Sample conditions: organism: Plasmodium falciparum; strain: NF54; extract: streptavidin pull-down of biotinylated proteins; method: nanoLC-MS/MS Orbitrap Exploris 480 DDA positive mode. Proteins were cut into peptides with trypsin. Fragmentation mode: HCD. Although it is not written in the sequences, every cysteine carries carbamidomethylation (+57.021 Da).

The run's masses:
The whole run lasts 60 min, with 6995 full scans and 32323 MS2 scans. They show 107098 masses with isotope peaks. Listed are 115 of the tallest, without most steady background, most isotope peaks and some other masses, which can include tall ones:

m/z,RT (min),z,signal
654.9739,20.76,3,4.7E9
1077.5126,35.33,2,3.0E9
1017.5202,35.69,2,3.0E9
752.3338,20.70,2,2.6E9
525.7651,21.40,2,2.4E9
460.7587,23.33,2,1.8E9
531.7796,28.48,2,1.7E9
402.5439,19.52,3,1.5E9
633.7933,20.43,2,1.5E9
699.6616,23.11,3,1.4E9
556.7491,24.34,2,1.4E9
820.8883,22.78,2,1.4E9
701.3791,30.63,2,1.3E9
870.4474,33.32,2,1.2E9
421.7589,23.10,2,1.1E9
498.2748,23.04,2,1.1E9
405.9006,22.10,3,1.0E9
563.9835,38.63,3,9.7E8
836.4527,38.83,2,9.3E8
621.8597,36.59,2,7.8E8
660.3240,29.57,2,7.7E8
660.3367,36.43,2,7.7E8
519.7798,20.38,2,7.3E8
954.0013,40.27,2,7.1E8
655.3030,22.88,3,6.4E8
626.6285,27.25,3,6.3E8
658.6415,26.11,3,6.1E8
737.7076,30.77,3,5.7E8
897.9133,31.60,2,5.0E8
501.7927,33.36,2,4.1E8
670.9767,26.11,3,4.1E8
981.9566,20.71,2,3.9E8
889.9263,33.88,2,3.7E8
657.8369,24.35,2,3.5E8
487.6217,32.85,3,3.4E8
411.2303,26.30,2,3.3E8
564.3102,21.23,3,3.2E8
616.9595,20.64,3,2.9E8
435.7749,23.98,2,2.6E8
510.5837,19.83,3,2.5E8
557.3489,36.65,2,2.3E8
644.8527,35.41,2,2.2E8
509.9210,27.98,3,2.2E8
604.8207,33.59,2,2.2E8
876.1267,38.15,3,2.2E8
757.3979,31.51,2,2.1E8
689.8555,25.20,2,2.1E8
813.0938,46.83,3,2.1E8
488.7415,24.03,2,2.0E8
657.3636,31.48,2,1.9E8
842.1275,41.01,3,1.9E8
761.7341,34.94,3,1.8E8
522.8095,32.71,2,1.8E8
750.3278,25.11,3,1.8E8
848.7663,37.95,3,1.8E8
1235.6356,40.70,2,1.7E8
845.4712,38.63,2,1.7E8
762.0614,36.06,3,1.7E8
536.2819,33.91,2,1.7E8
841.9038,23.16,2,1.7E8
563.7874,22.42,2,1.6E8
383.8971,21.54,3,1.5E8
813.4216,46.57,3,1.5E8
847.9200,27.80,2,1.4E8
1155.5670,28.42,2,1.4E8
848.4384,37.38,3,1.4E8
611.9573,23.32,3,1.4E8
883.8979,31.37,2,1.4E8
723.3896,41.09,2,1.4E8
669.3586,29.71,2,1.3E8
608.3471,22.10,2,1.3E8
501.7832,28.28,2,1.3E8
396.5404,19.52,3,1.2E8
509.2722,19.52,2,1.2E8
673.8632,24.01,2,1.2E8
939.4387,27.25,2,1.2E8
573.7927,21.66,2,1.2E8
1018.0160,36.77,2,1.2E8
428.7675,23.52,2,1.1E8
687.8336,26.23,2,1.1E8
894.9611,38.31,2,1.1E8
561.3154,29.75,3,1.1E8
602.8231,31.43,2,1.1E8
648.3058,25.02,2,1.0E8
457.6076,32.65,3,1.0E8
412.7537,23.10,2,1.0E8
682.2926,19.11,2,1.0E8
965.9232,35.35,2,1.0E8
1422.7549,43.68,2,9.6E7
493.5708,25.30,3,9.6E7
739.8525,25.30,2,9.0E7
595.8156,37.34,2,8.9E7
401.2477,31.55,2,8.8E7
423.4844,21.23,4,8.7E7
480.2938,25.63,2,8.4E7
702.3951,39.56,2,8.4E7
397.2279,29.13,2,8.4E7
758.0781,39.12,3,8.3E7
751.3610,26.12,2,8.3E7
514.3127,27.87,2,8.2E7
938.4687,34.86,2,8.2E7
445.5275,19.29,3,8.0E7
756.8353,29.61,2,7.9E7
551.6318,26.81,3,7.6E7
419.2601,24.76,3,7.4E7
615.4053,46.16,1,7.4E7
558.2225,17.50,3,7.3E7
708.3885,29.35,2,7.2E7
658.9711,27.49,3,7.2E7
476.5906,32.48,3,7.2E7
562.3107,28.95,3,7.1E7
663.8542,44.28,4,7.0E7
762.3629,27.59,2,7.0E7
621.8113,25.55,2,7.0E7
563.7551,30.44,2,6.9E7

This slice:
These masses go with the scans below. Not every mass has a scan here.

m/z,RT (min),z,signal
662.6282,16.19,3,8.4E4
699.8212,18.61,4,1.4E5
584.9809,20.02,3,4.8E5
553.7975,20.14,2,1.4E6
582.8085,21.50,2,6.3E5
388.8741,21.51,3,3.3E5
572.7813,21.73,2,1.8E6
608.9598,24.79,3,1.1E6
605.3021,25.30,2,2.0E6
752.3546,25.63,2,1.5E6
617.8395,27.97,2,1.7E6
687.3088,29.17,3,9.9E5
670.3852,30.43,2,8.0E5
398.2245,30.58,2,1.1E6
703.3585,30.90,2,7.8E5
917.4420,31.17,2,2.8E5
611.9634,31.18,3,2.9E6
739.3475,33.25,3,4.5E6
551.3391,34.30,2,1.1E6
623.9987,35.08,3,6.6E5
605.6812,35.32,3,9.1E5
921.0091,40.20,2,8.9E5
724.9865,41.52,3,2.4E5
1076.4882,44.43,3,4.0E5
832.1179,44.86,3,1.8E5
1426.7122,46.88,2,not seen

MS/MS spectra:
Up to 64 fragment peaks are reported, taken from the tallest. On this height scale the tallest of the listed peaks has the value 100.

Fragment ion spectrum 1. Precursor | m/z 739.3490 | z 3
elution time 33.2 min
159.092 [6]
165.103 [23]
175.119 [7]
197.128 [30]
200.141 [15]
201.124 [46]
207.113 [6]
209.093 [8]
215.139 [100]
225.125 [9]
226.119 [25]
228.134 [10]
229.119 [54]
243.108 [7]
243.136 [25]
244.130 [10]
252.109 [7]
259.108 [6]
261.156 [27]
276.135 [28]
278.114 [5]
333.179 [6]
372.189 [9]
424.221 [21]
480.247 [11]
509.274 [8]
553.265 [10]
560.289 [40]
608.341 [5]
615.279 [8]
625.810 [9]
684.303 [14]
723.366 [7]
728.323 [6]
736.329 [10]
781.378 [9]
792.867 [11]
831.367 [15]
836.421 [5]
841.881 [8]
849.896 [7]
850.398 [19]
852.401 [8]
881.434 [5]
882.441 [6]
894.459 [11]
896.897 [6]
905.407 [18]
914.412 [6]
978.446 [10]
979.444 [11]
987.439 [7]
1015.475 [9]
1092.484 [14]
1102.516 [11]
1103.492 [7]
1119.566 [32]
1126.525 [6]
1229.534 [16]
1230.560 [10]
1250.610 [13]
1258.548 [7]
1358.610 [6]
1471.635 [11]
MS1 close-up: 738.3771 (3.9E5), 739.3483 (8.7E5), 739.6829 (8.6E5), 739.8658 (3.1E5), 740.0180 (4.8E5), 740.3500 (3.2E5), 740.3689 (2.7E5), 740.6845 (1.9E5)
Best hit: EIFQNINQHNFFMEYNK
How sure: 99%
Assigned peaks:
mz,ion
215.139,a2
225.125,b2-H2O
243.136,b2
244.130,y2-NH3
261.156,y2
372.189,b3-H2O
424.221,y3
553.265,y4
615.279,y9++
684.303,y5
736.329,y11++
792.867,y12++
831.367,y6
849.896,y13++
896.897,b14++
905.407,y14-NH3++
978.446,y7
979.444,y7 iso1
987.439,y15++
1092.484,y8
1229.534,y9
1471.635,y11
Probable second peptide in the scan: VEMPQLDQYLDK/2 at m/z 739.86, with b2 229.119, y6 781.378, y7 894.459, y9 1119.566, y10 1250.610

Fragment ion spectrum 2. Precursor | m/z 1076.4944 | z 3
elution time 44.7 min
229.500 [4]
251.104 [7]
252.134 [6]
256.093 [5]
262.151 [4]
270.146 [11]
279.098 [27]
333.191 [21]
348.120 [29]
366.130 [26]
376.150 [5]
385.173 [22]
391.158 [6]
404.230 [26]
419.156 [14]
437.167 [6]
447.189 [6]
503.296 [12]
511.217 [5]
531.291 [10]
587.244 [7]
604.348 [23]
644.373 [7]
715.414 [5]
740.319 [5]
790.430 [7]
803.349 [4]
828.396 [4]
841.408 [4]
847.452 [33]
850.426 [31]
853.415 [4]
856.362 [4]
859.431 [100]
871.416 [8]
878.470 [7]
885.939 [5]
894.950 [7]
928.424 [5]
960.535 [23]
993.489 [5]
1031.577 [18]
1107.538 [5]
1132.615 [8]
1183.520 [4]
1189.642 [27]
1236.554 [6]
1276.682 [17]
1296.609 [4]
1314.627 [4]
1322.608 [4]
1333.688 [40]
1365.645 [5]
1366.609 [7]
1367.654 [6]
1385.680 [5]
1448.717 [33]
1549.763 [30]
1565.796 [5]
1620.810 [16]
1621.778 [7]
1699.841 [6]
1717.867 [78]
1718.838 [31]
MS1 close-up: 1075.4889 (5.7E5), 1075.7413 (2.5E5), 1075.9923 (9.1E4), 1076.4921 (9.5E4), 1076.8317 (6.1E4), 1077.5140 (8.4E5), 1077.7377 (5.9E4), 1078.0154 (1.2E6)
Best hit: DYFGGSVEIPDFSTFSLEENDYAINIER
How sure: 90%
Assigned peaks:
mz,ion
251.104,a2
279.098,b2
531.291,y4
644.373,y5
715.414,y6
878.470,y7
993.489,y8
1107.538,y9
1365.645,y11

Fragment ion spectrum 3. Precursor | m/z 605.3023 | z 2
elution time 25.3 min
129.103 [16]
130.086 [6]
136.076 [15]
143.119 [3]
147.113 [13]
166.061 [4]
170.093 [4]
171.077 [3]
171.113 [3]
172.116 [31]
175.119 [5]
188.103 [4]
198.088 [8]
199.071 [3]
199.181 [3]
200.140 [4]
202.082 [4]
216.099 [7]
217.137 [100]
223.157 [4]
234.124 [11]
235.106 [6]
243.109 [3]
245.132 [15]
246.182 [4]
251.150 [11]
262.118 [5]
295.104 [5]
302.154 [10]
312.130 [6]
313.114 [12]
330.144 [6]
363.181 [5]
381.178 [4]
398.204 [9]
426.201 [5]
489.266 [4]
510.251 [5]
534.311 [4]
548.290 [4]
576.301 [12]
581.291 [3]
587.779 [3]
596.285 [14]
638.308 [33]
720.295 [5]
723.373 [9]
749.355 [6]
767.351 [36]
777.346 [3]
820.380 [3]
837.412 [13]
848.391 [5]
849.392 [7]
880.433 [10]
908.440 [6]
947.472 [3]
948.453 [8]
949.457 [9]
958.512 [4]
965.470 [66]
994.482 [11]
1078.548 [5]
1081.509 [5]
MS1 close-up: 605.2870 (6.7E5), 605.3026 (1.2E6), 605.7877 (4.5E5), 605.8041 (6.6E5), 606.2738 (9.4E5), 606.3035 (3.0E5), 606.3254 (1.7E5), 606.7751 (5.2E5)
Best hit: MIGANFSNEVK
How sure: 99%
Assigned peaks:
mz,ion
129.103,y1-H2O
130.086,y1-NH3
143.119,internal-IG-CO
147.113,y1
171.113,internal-IG
202.082,internal-SN
217.137,a2
234.124,internal-NF-CO
235.106,internal-FS
243.109,internal-GAN
245.132,b2
246.182,y2
262.118,internal-NF
302.154,b3
489.266,y4
576.301,y5
723.373,y6
820.380,y7-NH3
837.412,y7
908.440,y8
948.453,y9-NH3
949.457,y9-NH3 iso1
965.470,y9
1078.548,y10

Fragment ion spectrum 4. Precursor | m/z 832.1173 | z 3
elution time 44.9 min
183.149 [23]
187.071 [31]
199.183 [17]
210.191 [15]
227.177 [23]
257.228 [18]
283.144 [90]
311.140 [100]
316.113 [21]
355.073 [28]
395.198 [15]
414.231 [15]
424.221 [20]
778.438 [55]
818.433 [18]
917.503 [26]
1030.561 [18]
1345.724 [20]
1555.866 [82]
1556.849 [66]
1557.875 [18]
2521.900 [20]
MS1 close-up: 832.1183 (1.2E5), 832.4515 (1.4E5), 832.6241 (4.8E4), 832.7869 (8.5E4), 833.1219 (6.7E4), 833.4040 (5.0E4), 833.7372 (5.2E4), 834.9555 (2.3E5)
Best hit: YFILSDSLPLDSLLVEDTTPKK
How sure: 90%
Assigned peaks:
mz,ion
199.183,internal-IL-CO
227.177,internal-IL
283.144,a2
311.140,b2
424.221,b3
778.438,y14++
818.433,y7
917.503,y8
1030.561,y9
1345.724,y12
1555.866,y14

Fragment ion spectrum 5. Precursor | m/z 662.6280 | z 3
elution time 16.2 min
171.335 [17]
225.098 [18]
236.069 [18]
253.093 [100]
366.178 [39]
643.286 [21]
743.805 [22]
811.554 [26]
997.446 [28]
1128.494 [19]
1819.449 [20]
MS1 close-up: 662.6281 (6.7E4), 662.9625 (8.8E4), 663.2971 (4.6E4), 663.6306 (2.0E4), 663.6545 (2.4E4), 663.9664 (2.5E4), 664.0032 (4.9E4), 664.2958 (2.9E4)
Best hit: DHIYNNTMNNDKDTYK
How sure: 90%
Assigned peaks:
mz,ion
225.098,a2
253.093,b2
366.178,b3
643.286,b5
997.446,y8
1128.494,y9

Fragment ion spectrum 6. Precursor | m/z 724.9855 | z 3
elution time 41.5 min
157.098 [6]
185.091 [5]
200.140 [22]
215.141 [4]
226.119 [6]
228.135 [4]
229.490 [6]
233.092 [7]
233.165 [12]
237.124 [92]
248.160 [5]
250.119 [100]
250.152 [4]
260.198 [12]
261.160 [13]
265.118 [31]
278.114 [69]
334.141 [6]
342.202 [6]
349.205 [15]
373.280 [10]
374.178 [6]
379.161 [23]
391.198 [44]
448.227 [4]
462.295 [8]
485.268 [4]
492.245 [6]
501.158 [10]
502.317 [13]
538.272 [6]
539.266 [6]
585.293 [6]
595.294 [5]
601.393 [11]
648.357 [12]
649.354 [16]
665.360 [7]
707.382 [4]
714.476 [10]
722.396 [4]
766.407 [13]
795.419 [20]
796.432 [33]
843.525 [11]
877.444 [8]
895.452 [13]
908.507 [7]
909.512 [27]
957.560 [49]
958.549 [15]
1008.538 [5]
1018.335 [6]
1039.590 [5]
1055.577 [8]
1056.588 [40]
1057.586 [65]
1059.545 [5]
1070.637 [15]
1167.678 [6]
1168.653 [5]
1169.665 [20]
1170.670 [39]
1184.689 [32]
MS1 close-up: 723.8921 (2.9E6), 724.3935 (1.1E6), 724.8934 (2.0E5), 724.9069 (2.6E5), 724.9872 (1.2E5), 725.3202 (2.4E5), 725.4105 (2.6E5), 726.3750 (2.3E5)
Best hit: no confident match
Some peaks fit a peptide that may have been co-isolated: NYIFIFGEITTK/2 at m/z 723.39, with y2 248.160, b2 278.114, y3 349.205, b3 391.198, y4 462.295, y6 648.357, y7 795.419, y8 908.507, y9 1055.577

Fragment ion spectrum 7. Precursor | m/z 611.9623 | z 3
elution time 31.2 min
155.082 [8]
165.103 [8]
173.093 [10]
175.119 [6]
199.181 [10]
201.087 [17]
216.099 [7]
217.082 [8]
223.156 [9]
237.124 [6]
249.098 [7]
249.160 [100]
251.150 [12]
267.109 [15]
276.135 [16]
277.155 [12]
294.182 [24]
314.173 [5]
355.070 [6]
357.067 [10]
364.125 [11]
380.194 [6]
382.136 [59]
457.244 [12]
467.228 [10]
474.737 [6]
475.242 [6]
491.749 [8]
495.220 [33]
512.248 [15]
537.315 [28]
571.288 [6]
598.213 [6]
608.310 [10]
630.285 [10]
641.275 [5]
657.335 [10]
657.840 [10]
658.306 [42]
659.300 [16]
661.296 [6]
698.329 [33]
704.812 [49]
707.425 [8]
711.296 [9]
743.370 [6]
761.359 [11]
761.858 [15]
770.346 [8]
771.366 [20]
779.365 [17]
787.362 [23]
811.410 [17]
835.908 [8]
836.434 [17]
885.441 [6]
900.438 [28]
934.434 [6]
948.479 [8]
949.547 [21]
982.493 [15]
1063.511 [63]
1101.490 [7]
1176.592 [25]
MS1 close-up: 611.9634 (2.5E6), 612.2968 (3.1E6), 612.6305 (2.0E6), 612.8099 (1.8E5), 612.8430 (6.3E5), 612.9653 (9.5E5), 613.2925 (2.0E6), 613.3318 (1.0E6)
Best hit: YIDEHIYLESNYFK
How sure: 99%
Assigned peaks:
mz,ion
249.160,a2
277.155,b2
294.182,y2
364.125,internal-DEH-H2O
380.194,internal-EHI
382.136,internal-DEH
457.244,y3
495.220,internal-IDEH
571.288,y4
657.335,y10++
657.840,y10++ iso1
743.370,a6
771.366,b6
779.365,y12++
787.362,y6
835.908,y13++
900.438,y7
934.434,b7
1063.511,y8
1176.592,y9
Probable second peptide in the scan: EALLSEEDHLWSSYR/3 at m/z 612.29, with y1 175.119, b2 201.087, b3 314.173, y4 512.248, y5 698.329, y6 811.410

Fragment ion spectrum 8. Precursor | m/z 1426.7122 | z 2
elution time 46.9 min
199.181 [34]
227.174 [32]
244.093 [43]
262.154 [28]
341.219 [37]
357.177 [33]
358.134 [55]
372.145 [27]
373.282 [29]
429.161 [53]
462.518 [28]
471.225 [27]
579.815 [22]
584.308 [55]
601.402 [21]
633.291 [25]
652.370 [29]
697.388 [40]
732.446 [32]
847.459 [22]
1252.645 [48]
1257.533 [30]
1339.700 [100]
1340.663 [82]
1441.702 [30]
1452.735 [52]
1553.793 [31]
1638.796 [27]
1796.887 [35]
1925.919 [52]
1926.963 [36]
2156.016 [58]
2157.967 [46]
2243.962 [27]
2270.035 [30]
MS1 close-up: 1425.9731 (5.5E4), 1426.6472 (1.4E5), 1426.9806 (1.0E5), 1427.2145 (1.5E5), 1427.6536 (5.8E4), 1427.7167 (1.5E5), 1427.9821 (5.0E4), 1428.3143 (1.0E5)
Best hit: IINENITEEENTISYLEDMDILLK
How sure: 99%
Assigned peaks:
mz,ion
199.181,a2
227.174,b2
244.093,internal-NE
341.219,b3
357.177,internal-INE
358.134,internal-NEN
373.282,y3
584.308,b5
601.402,y5
697.388,b6
732.446,y6
847.459,y7
1252.645,y10
1339.700,y11
1553.793,y13
1796.887,y15
1925.919,y16
2156.016,y18

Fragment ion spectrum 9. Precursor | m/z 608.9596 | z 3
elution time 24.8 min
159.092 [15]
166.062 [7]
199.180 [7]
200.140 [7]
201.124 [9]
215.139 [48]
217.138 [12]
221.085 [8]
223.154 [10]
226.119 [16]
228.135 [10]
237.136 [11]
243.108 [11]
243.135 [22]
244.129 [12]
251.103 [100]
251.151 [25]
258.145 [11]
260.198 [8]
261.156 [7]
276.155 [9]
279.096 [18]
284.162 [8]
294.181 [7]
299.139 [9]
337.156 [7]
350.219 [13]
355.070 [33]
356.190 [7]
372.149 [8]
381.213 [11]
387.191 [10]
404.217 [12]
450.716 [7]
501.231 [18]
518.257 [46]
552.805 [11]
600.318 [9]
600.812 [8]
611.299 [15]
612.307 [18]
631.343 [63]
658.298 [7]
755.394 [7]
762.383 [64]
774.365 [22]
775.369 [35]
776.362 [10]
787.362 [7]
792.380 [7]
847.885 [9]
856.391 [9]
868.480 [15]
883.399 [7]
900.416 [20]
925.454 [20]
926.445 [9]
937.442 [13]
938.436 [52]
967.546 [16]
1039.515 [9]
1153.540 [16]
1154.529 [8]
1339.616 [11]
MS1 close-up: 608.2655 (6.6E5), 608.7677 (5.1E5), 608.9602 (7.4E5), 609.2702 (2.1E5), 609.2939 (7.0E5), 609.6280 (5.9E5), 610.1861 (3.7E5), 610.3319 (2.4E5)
Best hit: IEDKWNNYMINQEK
How sure: 99%
Assigned peaks:
mz,ion
159.092,W immonium
200.140,internal-IN-CO
215.139,a2
228.135,internal-IN
243.108,internal-NQ
243.135,b2
244.129,internal-DK
258.145,y2-H2O
276.155,y2
387.191,y3-NH3
404.217,y3
450.716,b7++
501.231,y4-NH3
518.257,y4
631.343,y5
762.383,y6
775.369,b12++
847.885,y13-NH3++
856.391,y13++
883.399,b7-NH3
900.416,b7
925.454,y7
1153.540,y9
1339.616,y10

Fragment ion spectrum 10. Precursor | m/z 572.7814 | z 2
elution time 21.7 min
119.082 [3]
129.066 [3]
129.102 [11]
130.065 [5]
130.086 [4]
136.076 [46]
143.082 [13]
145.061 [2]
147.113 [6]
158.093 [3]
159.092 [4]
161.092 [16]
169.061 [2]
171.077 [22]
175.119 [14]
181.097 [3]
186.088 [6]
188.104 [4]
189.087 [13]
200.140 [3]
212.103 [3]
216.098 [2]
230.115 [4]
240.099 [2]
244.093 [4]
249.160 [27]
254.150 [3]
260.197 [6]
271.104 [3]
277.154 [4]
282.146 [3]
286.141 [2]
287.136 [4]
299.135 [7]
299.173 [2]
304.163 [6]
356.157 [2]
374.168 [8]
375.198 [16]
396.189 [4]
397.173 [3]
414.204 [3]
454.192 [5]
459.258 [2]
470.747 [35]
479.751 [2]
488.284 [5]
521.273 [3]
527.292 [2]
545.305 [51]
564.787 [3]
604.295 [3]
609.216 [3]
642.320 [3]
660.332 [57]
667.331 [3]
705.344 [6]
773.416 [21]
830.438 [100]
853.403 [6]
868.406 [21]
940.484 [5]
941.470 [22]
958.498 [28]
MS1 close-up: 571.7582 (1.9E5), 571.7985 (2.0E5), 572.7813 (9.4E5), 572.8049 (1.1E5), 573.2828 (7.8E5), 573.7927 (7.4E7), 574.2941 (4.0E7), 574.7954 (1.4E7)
Best hit: YIYTNDDLK
How sure: 99%
Assigned peaks:
mz,ion
129.102,y1-H2O
130.086,y1-NH3
136.076,Y immonium
147.113,y1
249.160,a2
260.197,y2
277.154,b2
604.295,y5
705.344,y6
868.406,y7

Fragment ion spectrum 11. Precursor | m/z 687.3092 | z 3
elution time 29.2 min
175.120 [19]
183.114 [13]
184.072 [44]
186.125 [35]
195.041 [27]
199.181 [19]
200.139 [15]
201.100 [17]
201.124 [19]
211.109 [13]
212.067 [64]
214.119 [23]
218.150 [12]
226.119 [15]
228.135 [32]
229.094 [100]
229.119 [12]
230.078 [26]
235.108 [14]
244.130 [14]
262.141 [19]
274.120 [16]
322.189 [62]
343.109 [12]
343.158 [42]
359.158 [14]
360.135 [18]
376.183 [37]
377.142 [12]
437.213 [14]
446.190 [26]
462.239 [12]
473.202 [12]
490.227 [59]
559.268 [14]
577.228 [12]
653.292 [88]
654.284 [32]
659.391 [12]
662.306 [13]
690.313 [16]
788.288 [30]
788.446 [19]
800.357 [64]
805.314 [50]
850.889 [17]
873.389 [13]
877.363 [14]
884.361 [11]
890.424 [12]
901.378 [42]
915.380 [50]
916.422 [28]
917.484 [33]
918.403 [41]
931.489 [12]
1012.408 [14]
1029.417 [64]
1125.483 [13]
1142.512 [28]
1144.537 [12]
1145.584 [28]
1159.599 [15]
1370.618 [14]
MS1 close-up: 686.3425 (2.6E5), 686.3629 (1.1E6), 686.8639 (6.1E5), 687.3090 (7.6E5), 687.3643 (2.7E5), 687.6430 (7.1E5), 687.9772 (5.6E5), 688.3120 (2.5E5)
Best hit: NNMSDKDILNDFYNNDK
How sure: 99%
Assigned peaks:
mz,ion
200.139,internal-LN-CO
201.100,a2
201.124,internal-DI-CO
212.067,b2-NH3
228.135,internal-LN
229.094,b2
229.119,internal-DI
230.078,internal-ND
244.130,y2-H2O
262.141,y2
343.109,b3-NH3
359.158,y3-NH3
360.135,b3
376.183,y3
446.190,internal-SDKD
473.202,y4-NH3
490.227,y4
653.292,y5
788.288,b7-NH3
800.357,y6
805.314,b7
850.889,y14++
901.378,b8-NH3
915.380,y7
916.422,y15++
918.403,b8
1012.408,y8-NH3
1029.417,y8
1125.483,y9-NH3
1142.512,y9
1370.618,y11

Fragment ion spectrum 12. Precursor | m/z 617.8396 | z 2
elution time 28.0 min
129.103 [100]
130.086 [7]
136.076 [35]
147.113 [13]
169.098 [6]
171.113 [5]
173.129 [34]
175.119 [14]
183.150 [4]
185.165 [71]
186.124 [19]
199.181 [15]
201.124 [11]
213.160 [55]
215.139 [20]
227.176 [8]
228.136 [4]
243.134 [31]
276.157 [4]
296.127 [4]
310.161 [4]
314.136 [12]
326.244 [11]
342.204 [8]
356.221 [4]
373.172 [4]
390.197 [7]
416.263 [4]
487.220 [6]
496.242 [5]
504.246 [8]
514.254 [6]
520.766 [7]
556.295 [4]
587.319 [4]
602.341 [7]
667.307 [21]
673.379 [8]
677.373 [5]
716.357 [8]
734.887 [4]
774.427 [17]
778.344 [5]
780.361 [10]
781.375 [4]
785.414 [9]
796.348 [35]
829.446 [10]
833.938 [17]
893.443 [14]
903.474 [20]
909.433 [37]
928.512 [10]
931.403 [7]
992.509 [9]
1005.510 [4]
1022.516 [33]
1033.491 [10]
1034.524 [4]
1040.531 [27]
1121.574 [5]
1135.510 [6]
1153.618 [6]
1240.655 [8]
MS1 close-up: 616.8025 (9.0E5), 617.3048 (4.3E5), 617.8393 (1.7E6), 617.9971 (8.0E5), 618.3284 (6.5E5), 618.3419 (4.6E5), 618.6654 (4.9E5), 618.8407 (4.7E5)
Best hit: LVILEYNNEK
How sure: 99%
Assigned peaks:
mz,ion
129.103,y1-H2O
130.086,y1-NH3
136.076,Y immonium
147.113,y1
185.165,a2
213.160,b2
276.157,y2
326.244,b3
356.221,internal-ILE
373.172,y3-NH3
390.197,y3
487.220,y4-NH3
504.246,y4
667.307,y5
778.344,y6-H2O
796.348,y6
909.433,y7
1022.516,y8
1121.574,y9
Probable second peptide in the scan: GKPTDLSIHETAWGLAR/3 at m/z 618.00, with y1 175.119, b2 186.124, y4 416.263, y5 602.341, y6 673.379, y7 774.427, y8 903.474, y9 1040.531, y10 1153.618

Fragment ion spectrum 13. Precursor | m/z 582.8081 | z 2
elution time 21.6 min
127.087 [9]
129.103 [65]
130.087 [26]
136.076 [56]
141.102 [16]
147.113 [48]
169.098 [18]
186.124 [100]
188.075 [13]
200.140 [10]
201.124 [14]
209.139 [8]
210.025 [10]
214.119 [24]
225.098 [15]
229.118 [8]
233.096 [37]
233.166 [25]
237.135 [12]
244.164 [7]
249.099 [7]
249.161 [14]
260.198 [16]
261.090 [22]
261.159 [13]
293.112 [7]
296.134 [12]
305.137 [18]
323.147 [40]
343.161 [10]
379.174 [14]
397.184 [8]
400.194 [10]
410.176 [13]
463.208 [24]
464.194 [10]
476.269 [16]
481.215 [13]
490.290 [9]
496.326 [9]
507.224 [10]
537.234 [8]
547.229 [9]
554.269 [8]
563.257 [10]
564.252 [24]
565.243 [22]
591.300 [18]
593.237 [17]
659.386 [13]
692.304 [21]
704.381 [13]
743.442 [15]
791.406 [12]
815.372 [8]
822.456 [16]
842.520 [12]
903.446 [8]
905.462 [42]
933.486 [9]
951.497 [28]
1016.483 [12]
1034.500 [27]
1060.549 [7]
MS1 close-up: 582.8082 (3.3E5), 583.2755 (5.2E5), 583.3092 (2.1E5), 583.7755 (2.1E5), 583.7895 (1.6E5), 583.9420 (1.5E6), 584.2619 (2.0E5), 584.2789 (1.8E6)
Best hit: NVEYYHVIK
How sure: 99%
Assigned peaks:
mz,ion
129.103,y1-H2O
130.087,y1-NH3
136.076,Y immonium
147.113,y1
186.124,a2
214.119,b2
260.198,y2
343.161,b3
464.194,internal-YYH
496.326,y4
593.237,internal-EYYH
659.386,y5
822.456,y6
933.486,y7-H2O
951.497,y7

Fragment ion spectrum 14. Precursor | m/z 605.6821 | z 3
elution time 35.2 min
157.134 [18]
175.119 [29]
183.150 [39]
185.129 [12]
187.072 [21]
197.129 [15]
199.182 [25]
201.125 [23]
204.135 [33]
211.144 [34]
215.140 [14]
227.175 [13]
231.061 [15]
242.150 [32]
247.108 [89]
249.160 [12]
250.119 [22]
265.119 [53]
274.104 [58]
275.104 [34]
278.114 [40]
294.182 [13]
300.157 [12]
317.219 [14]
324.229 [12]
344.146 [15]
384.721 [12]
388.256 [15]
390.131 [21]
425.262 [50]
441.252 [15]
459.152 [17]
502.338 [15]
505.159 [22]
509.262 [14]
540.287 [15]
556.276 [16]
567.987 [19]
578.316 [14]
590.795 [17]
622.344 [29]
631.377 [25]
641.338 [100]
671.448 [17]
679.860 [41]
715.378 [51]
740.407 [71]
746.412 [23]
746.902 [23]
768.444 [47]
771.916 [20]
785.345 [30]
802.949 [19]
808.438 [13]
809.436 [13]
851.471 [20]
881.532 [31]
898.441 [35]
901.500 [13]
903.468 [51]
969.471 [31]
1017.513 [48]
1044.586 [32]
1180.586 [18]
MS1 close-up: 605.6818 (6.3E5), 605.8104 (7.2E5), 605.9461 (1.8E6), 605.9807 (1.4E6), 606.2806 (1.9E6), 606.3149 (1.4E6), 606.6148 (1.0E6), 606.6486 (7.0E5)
Best hit: IPLLEGYKDN[Deamidated]GIIAIGK
How sure: 90%
Assigned peaks:
mz,ion
183.150,a2
204.135,y2
211.144,b2
317.219,y3
324.229,b3
388.256,y4
567.987,y16+++
671.448,y7
746.412,y14++
802.949,y15++
851.471,y16++
901.500,y9

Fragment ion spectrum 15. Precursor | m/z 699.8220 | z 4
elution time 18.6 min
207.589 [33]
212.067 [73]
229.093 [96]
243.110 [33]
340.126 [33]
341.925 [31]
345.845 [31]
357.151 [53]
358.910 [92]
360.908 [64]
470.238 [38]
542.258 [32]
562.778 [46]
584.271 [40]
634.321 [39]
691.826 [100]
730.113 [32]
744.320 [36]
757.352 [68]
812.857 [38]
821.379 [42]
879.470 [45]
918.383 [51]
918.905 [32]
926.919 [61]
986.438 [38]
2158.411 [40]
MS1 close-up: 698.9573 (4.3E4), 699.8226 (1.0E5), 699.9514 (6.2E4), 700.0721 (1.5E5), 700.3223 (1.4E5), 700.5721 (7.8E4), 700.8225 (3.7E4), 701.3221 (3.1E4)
Best hit: NNQINNQTNNQMDEQMEHVNRPK
How sure: 90%
Assigned peaks:
mz,ion
212.067,b2-NH3
229.093,b2
243.110,internal-NQ
340.126,b3-NH3
357.151,b3
470.238,b4
584.271,b5
634.321,y10++
691.826,y11++
757.352,y12++
812.857,y13-NH3++
821.379,y13++
879.470,y7
926.919,y15-NH3++

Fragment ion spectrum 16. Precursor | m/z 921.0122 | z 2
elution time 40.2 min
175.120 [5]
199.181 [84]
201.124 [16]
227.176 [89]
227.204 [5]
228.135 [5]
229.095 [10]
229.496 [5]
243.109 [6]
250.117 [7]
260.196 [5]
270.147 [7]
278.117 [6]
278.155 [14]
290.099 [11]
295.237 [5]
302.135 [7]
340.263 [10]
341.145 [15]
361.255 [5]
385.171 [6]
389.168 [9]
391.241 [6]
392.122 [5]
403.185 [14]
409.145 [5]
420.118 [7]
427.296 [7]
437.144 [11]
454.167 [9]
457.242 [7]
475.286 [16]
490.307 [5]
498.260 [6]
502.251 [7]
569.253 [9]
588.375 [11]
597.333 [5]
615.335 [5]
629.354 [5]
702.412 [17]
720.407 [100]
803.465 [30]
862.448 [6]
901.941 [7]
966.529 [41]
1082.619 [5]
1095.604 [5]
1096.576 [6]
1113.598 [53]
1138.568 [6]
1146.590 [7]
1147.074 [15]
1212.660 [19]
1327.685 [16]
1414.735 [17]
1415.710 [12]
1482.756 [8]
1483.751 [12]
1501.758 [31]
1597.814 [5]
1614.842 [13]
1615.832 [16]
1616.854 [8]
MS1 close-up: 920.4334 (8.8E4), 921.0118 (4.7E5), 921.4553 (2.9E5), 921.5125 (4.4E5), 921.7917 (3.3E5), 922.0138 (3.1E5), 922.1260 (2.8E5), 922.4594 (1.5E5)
Best hit: LLLSSDVFYTNLNTLK
How sure: 99%
Assigned peaks:
mz,ion
199.181,a2
201.124,internal-LS
227.176,b2
228.135,internal-NL
260.196,y2
290.099,internal-SSD
302.135,internal-SDV
340.263,b3
389.168,internal-SSDV
403.185,internal-LSSD
427.296,b4
475.286,y4
588.375,y5
629.354,b6
702.412,y6
803.465,y7
966.529,y8
1095.604,y9-H2O
1096.576,y9-NH3
1113.598,y9
1212.660,y10
1327.685,y11
1414.735,y12
1483.751,y13-H2O
1501.758,y13
1597.814,y14-NH3
1614.842,y14
1615.832,y14 iso1

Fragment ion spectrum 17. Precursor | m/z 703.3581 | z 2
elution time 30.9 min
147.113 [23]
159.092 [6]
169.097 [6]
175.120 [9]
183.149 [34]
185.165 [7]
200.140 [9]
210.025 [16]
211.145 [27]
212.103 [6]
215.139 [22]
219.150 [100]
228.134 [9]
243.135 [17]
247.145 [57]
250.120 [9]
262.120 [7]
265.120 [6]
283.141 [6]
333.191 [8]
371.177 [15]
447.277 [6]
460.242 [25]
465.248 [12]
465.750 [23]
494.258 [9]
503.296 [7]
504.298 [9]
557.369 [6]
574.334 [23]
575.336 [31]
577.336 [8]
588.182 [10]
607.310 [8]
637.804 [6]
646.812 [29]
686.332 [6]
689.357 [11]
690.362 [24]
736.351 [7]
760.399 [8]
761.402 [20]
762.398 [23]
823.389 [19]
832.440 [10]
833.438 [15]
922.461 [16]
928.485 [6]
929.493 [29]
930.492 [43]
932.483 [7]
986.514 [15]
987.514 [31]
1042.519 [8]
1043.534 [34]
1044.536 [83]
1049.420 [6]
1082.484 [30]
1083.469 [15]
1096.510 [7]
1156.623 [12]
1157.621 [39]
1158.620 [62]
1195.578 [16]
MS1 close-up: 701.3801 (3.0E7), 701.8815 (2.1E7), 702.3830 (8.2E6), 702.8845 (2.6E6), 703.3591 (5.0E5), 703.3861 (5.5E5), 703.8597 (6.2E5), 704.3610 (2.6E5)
Best hit: LPLCVSEFPSEK
How sure: 99%
Assigned peaks:
mz,ion
147.113,y1
183.149,a2
211.145,b2
371.177,internal-PLC
460.242,y4
607.310,y5
637.804,y11-H2O++
646.812,y11++
736.351,y6
823.389,y7
922.461,y8
1043.534,b9
1082.484,y9
1195.578,y10

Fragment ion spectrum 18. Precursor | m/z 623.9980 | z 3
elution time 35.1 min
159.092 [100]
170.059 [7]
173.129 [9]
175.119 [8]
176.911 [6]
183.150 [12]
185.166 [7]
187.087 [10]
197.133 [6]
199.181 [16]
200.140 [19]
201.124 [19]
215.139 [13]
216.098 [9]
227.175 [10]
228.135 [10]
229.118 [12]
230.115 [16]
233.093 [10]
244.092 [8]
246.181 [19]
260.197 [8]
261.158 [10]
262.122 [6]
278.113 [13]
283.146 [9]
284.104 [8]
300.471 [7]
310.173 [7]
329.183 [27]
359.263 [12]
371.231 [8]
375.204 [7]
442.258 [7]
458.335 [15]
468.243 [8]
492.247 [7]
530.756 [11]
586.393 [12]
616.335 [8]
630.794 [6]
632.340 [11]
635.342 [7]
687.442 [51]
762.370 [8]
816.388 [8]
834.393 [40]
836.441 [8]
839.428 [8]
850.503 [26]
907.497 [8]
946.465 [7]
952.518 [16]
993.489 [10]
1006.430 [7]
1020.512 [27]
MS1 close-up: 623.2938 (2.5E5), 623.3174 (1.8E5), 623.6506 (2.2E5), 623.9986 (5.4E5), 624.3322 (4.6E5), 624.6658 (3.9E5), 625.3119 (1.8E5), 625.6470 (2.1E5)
Best hit: KIENFSDWYTQVIVK
How sure: 99%
Assigned peaks:
mz,ion
159.092,W immonium
200.140,internal-QV-CO
216.098,internal-EN-CO
228.135,internal-QV
230.115,internal-TQ
244.092,internal-EN
246.181,y2
329.183,internal-TQV
359.263,y3
371.231,b3
458.335,y4
468.243,b4-NH3
492.247,internal-YTQV
586.393,y5
632.340,b5
687.442,y6
816.388,b7-H2O
834.393,b7
850.503,y7

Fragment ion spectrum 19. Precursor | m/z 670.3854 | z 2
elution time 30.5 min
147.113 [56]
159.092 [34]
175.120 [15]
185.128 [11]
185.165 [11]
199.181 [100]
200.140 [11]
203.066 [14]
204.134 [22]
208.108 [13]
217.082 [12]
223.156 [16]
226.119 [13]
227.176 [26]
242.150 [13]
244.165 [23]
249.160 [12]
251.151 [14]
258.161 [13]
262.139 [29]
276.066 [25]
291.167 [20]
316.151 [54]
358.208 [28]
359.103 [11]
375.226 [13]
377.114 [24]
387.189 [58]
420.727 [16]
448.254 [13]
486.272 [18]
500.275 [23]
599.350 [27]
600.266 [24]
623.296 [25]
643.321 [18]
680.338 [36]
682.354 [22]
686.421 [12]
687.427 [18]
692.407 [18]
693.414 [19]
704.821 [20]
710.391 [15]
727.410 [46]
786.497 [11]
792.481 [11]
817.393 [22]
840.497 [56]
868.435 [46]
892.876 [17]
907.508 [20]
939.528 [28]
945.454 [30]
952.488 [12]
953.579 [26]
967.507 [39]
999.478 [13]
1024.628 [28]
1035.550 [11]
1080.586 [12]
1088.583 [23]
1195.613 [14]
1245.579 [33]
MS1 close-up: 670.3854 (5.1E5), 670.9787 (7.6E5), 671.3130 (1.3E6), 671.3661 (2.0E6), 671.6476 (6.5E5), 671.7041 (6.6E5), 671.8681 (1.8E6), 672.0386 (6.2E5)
Best hit: no confident match
Some peaks fit a peptide that may have been co-isolated: IICDTYGGWGAHGGGAFSGK/3 at m/z 670.98, with y1 147.113, y2 204.134, b2 227.176, y3 291.167, y8 680.338, y9 817.393, y11 945.454, y14 1245.579

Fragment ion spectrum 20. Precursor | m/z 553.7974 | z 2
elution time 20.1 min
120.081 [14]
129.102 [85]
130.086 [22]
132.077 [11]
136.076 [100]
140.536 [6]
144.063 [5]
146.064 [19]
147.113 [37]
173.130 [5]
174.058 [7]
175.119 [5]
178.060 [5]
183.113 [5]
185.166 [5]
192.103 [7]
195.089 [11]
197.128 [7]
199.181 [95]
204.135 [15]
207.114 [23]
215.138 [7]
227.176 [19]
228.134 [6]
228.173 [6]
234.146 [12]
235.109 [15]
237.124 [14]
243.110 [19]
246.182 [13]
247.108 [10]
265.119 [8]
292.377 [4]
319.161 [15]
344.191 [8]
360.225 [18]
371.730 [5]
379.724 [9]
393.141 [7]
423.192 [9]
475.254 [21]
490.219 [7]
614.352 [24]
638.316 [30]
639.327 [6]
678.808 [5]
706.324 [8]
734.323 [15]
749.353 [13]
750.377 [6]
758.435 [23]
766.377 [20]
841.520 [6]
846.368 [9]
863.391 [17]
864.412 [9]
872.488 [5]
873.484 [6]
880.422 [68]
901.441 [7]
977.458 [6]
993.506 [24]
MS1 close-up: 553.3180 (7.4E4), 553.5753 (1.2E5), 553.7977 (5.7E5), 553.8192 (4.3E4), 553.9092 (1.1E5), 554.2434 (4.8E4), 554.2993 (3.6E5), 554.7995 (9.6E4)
Best hit: ILNQYDNVK
How sure: 99%
Assigned peaks:
mz,ion
129.102,y1-H2O
130.086,y1-NH3
136.076,Y immonium
147.113,y1
199.181,a2
227.176,b2
228.134,internal-LN
228.173,y2-H2O
243.110,internal-NQ
246.182,y2
360.225,y3
393.141,internal-YDN
475.254,y4
638.316,y5
749.353,y6-NH3
766.377,y6
863.391,y7-NH3
880.422,y7
993.506,y8

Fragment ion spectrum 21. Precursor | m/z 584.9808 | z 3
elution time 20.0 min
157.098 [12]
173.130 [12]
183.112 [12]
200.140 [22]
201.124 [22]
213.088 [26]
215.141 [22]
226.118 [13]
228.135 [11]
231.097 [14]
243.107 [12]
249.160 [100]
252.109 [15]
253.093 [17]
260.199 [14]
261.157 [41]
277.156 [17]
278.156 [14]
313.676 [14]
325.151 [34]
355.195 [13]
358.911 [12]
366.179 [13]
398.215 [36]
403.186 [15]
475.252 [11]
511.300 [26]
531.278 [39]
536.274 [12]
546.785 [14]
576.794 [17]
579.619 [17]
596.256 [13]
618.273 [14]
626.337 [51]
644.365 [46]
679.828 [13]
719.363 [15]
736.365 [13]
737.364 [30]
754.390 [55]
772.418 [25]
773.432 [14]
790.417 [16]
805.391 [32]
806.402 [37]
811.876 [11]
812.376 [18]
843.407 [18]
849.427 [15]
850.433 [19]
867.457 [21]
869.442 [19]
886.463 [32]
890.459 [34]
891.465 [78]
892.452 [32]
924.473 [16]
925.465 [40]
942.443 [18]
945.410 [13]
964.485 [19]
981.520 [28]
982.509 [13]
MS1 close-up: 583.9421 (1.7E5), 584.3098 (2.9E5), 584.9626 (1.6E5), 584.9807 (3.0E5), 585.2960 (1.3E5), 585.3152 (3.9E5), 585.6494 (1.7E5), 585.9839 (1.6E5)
Best hit: KTEATLQNLQDIHNK
How sure: 99%
Assigned peaks:
mz,ion
261.157,y2
313.676,b6-H2O++
366.179,internal-DIH
398.215,y3
403.186,internal-TEAT
511.300,y4
531.278,b5
546.785,y9-NH3++
626.337,y5
644.365,b6
736.365,y6-H2O
737.364,y6-NH3
754.390,y6
772.418,b7
850.433,y7-NH3
869.442,b8-NH3
886.463,b8
964.485,y8-NH3
981.520,y8
982.509,b9-NH3

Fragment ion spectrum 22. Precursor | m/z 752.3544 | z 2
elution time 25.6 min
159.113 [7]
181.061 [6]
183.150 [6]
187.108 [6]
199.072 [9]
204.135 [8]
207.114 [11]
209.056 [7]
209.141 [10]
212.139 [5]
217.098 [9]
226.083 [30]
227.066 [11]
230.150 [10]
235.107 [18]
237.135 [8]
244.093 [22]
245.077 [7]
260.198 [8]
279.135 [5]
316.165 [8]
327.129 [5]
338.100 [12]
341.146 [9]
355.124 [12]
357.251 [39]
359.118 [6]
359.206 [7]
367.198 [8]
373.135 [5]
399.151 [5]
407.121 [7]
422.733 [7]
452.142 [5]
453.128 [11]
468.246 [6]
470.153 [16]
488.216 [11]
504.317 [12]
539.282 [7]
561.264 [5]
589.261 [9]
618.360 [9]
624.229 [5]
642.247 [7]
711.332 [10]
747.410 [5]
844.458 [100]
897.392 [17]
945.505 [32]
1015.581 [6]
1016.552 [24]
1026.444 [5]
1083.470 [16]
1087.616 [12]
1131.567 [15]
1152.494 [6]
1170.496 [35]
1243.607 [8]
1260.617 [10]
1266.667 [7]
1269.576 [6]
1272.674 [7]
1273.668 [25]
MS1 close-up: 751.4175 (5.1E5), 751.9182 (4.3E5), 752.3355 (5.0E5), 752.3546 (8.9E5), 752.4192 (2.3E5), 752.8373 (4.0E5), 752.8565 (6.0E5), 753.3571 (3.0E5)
Best hit: ENEDATPENFPIK
How sure: 99%
Assigned peaks:
mz,ion
226.083,b2-H2O
227.066,b2-NH3
244.093,b2
245.077,internal-ED
260.198,y2
341.146,internal-PEN
355.124,b3-H2O
357.251,y3
359.118,internal-NED
373.135,b3
422.733,y7++
470.153,b4-H2O
488.216,internal-PENF
504.317,y4
618.360,y5
642.247,b6-H2O
747.410,y6
844.458,y7
945.505,y8
1016.552,y9
1131.567,y10
1260.617,y11

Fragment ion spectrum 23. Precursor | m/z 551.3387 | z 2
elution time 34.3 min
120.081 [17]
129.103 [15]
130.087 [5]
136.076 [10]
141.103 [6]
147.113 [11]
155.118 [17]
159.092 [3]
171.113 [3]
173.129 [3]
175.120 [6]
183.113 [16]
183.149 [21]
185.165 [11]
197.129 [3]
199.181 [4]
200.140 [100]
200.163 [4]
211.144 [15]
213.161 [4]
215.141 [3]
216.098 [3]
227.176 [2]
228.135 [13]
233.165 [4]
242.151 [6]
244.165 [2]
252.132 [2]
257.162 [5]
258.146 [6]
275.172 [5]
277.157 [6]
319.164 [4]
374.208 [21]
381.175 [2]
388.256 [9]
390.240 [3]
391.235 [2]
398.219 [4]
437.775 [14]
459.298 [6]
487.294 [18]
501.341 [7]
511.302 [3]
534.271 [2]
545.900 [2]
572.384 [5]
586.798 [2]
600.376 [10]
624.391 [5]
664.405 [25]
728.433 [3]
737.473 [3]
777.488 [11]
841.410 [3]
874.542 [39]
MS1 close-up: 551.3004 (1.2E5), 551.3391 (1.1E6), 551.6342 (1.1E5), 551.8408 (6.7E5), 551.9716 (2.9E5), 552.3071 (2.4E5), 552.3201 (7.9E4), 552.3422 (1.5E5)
Best hit: NIPLYILQK
How sure: 99%
Assigned peaks:
mz,ion
129.103,y1-H2O
130.087,y1-NH3
136.076,Y immonium
147.113,y1
183.149,internal-IP-CO
199.181,internal-IL-CO
200.140,a2
211.144,internal-IP
227.176,internal-IL
228.135,b2
242.151,internal-LQ
257.162,y2-H2O
258.146,y2-NH3
275.172,y2
277.157,internal-LY
374.208,internal-PLY
388.256,y3
390.240,internal-LYI
437.775,y7++
487.294,internal-IPLY
501.341,y4
600.376,internal-PLYIL
664.405,y5
728.433,internal-PLYILQ
777.488,y6
874.542,y7

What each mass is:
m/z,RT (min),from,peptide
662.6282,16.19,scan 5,DHIYNNTMNNDKDTYK
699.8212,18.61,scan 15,NNQINNQTNNQMDEQMEHVNRPK
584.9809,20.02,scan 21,KTEATLQNLQDIHNK
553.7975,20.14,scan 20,ILNQYDNVK
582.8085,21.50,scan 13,NVEYYHVIK
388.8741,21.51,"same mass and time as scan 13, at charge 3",NVEYYHVIK
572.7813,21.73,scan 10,YIYTNDDLK
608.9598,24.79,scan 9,IEDKWNNYMINQEK
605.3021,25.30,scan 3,MIGANFSNEVK
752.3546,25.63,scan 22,ENEDATPENFPIK
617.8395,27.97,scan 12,LVILEYNNEK
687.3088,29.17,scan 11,NNMSDKDILNDFYNNDK
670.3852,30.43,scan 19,unknown
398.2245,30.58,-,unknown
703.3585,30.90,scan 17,LPLCVSEFPSEK
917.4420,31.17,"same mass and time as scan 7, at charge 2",YIDEHIYLESNYFK
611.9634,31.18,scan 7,YIDEHIYLESNYFK
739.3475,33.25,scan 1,EIFQNINQHNFFMEYNK
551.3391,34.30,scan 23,NIPLYILQK
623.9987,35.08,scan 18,KIENFSDWYTQVIVK
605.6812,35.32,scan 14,IPLLEGYKDN[Deamidated]GIIAIGK
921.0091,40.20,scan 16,LLLSSDVFYTNLNTLK
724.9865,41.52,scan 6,unknown
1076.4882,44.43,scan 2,DYFGGSVEIPDFSTFSLEENDYAINIER
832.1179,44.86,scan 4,YFILSDSLPLDSLLVEDTTPKK
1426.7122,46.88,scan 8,IINENITEEENTISYLEDMDILLK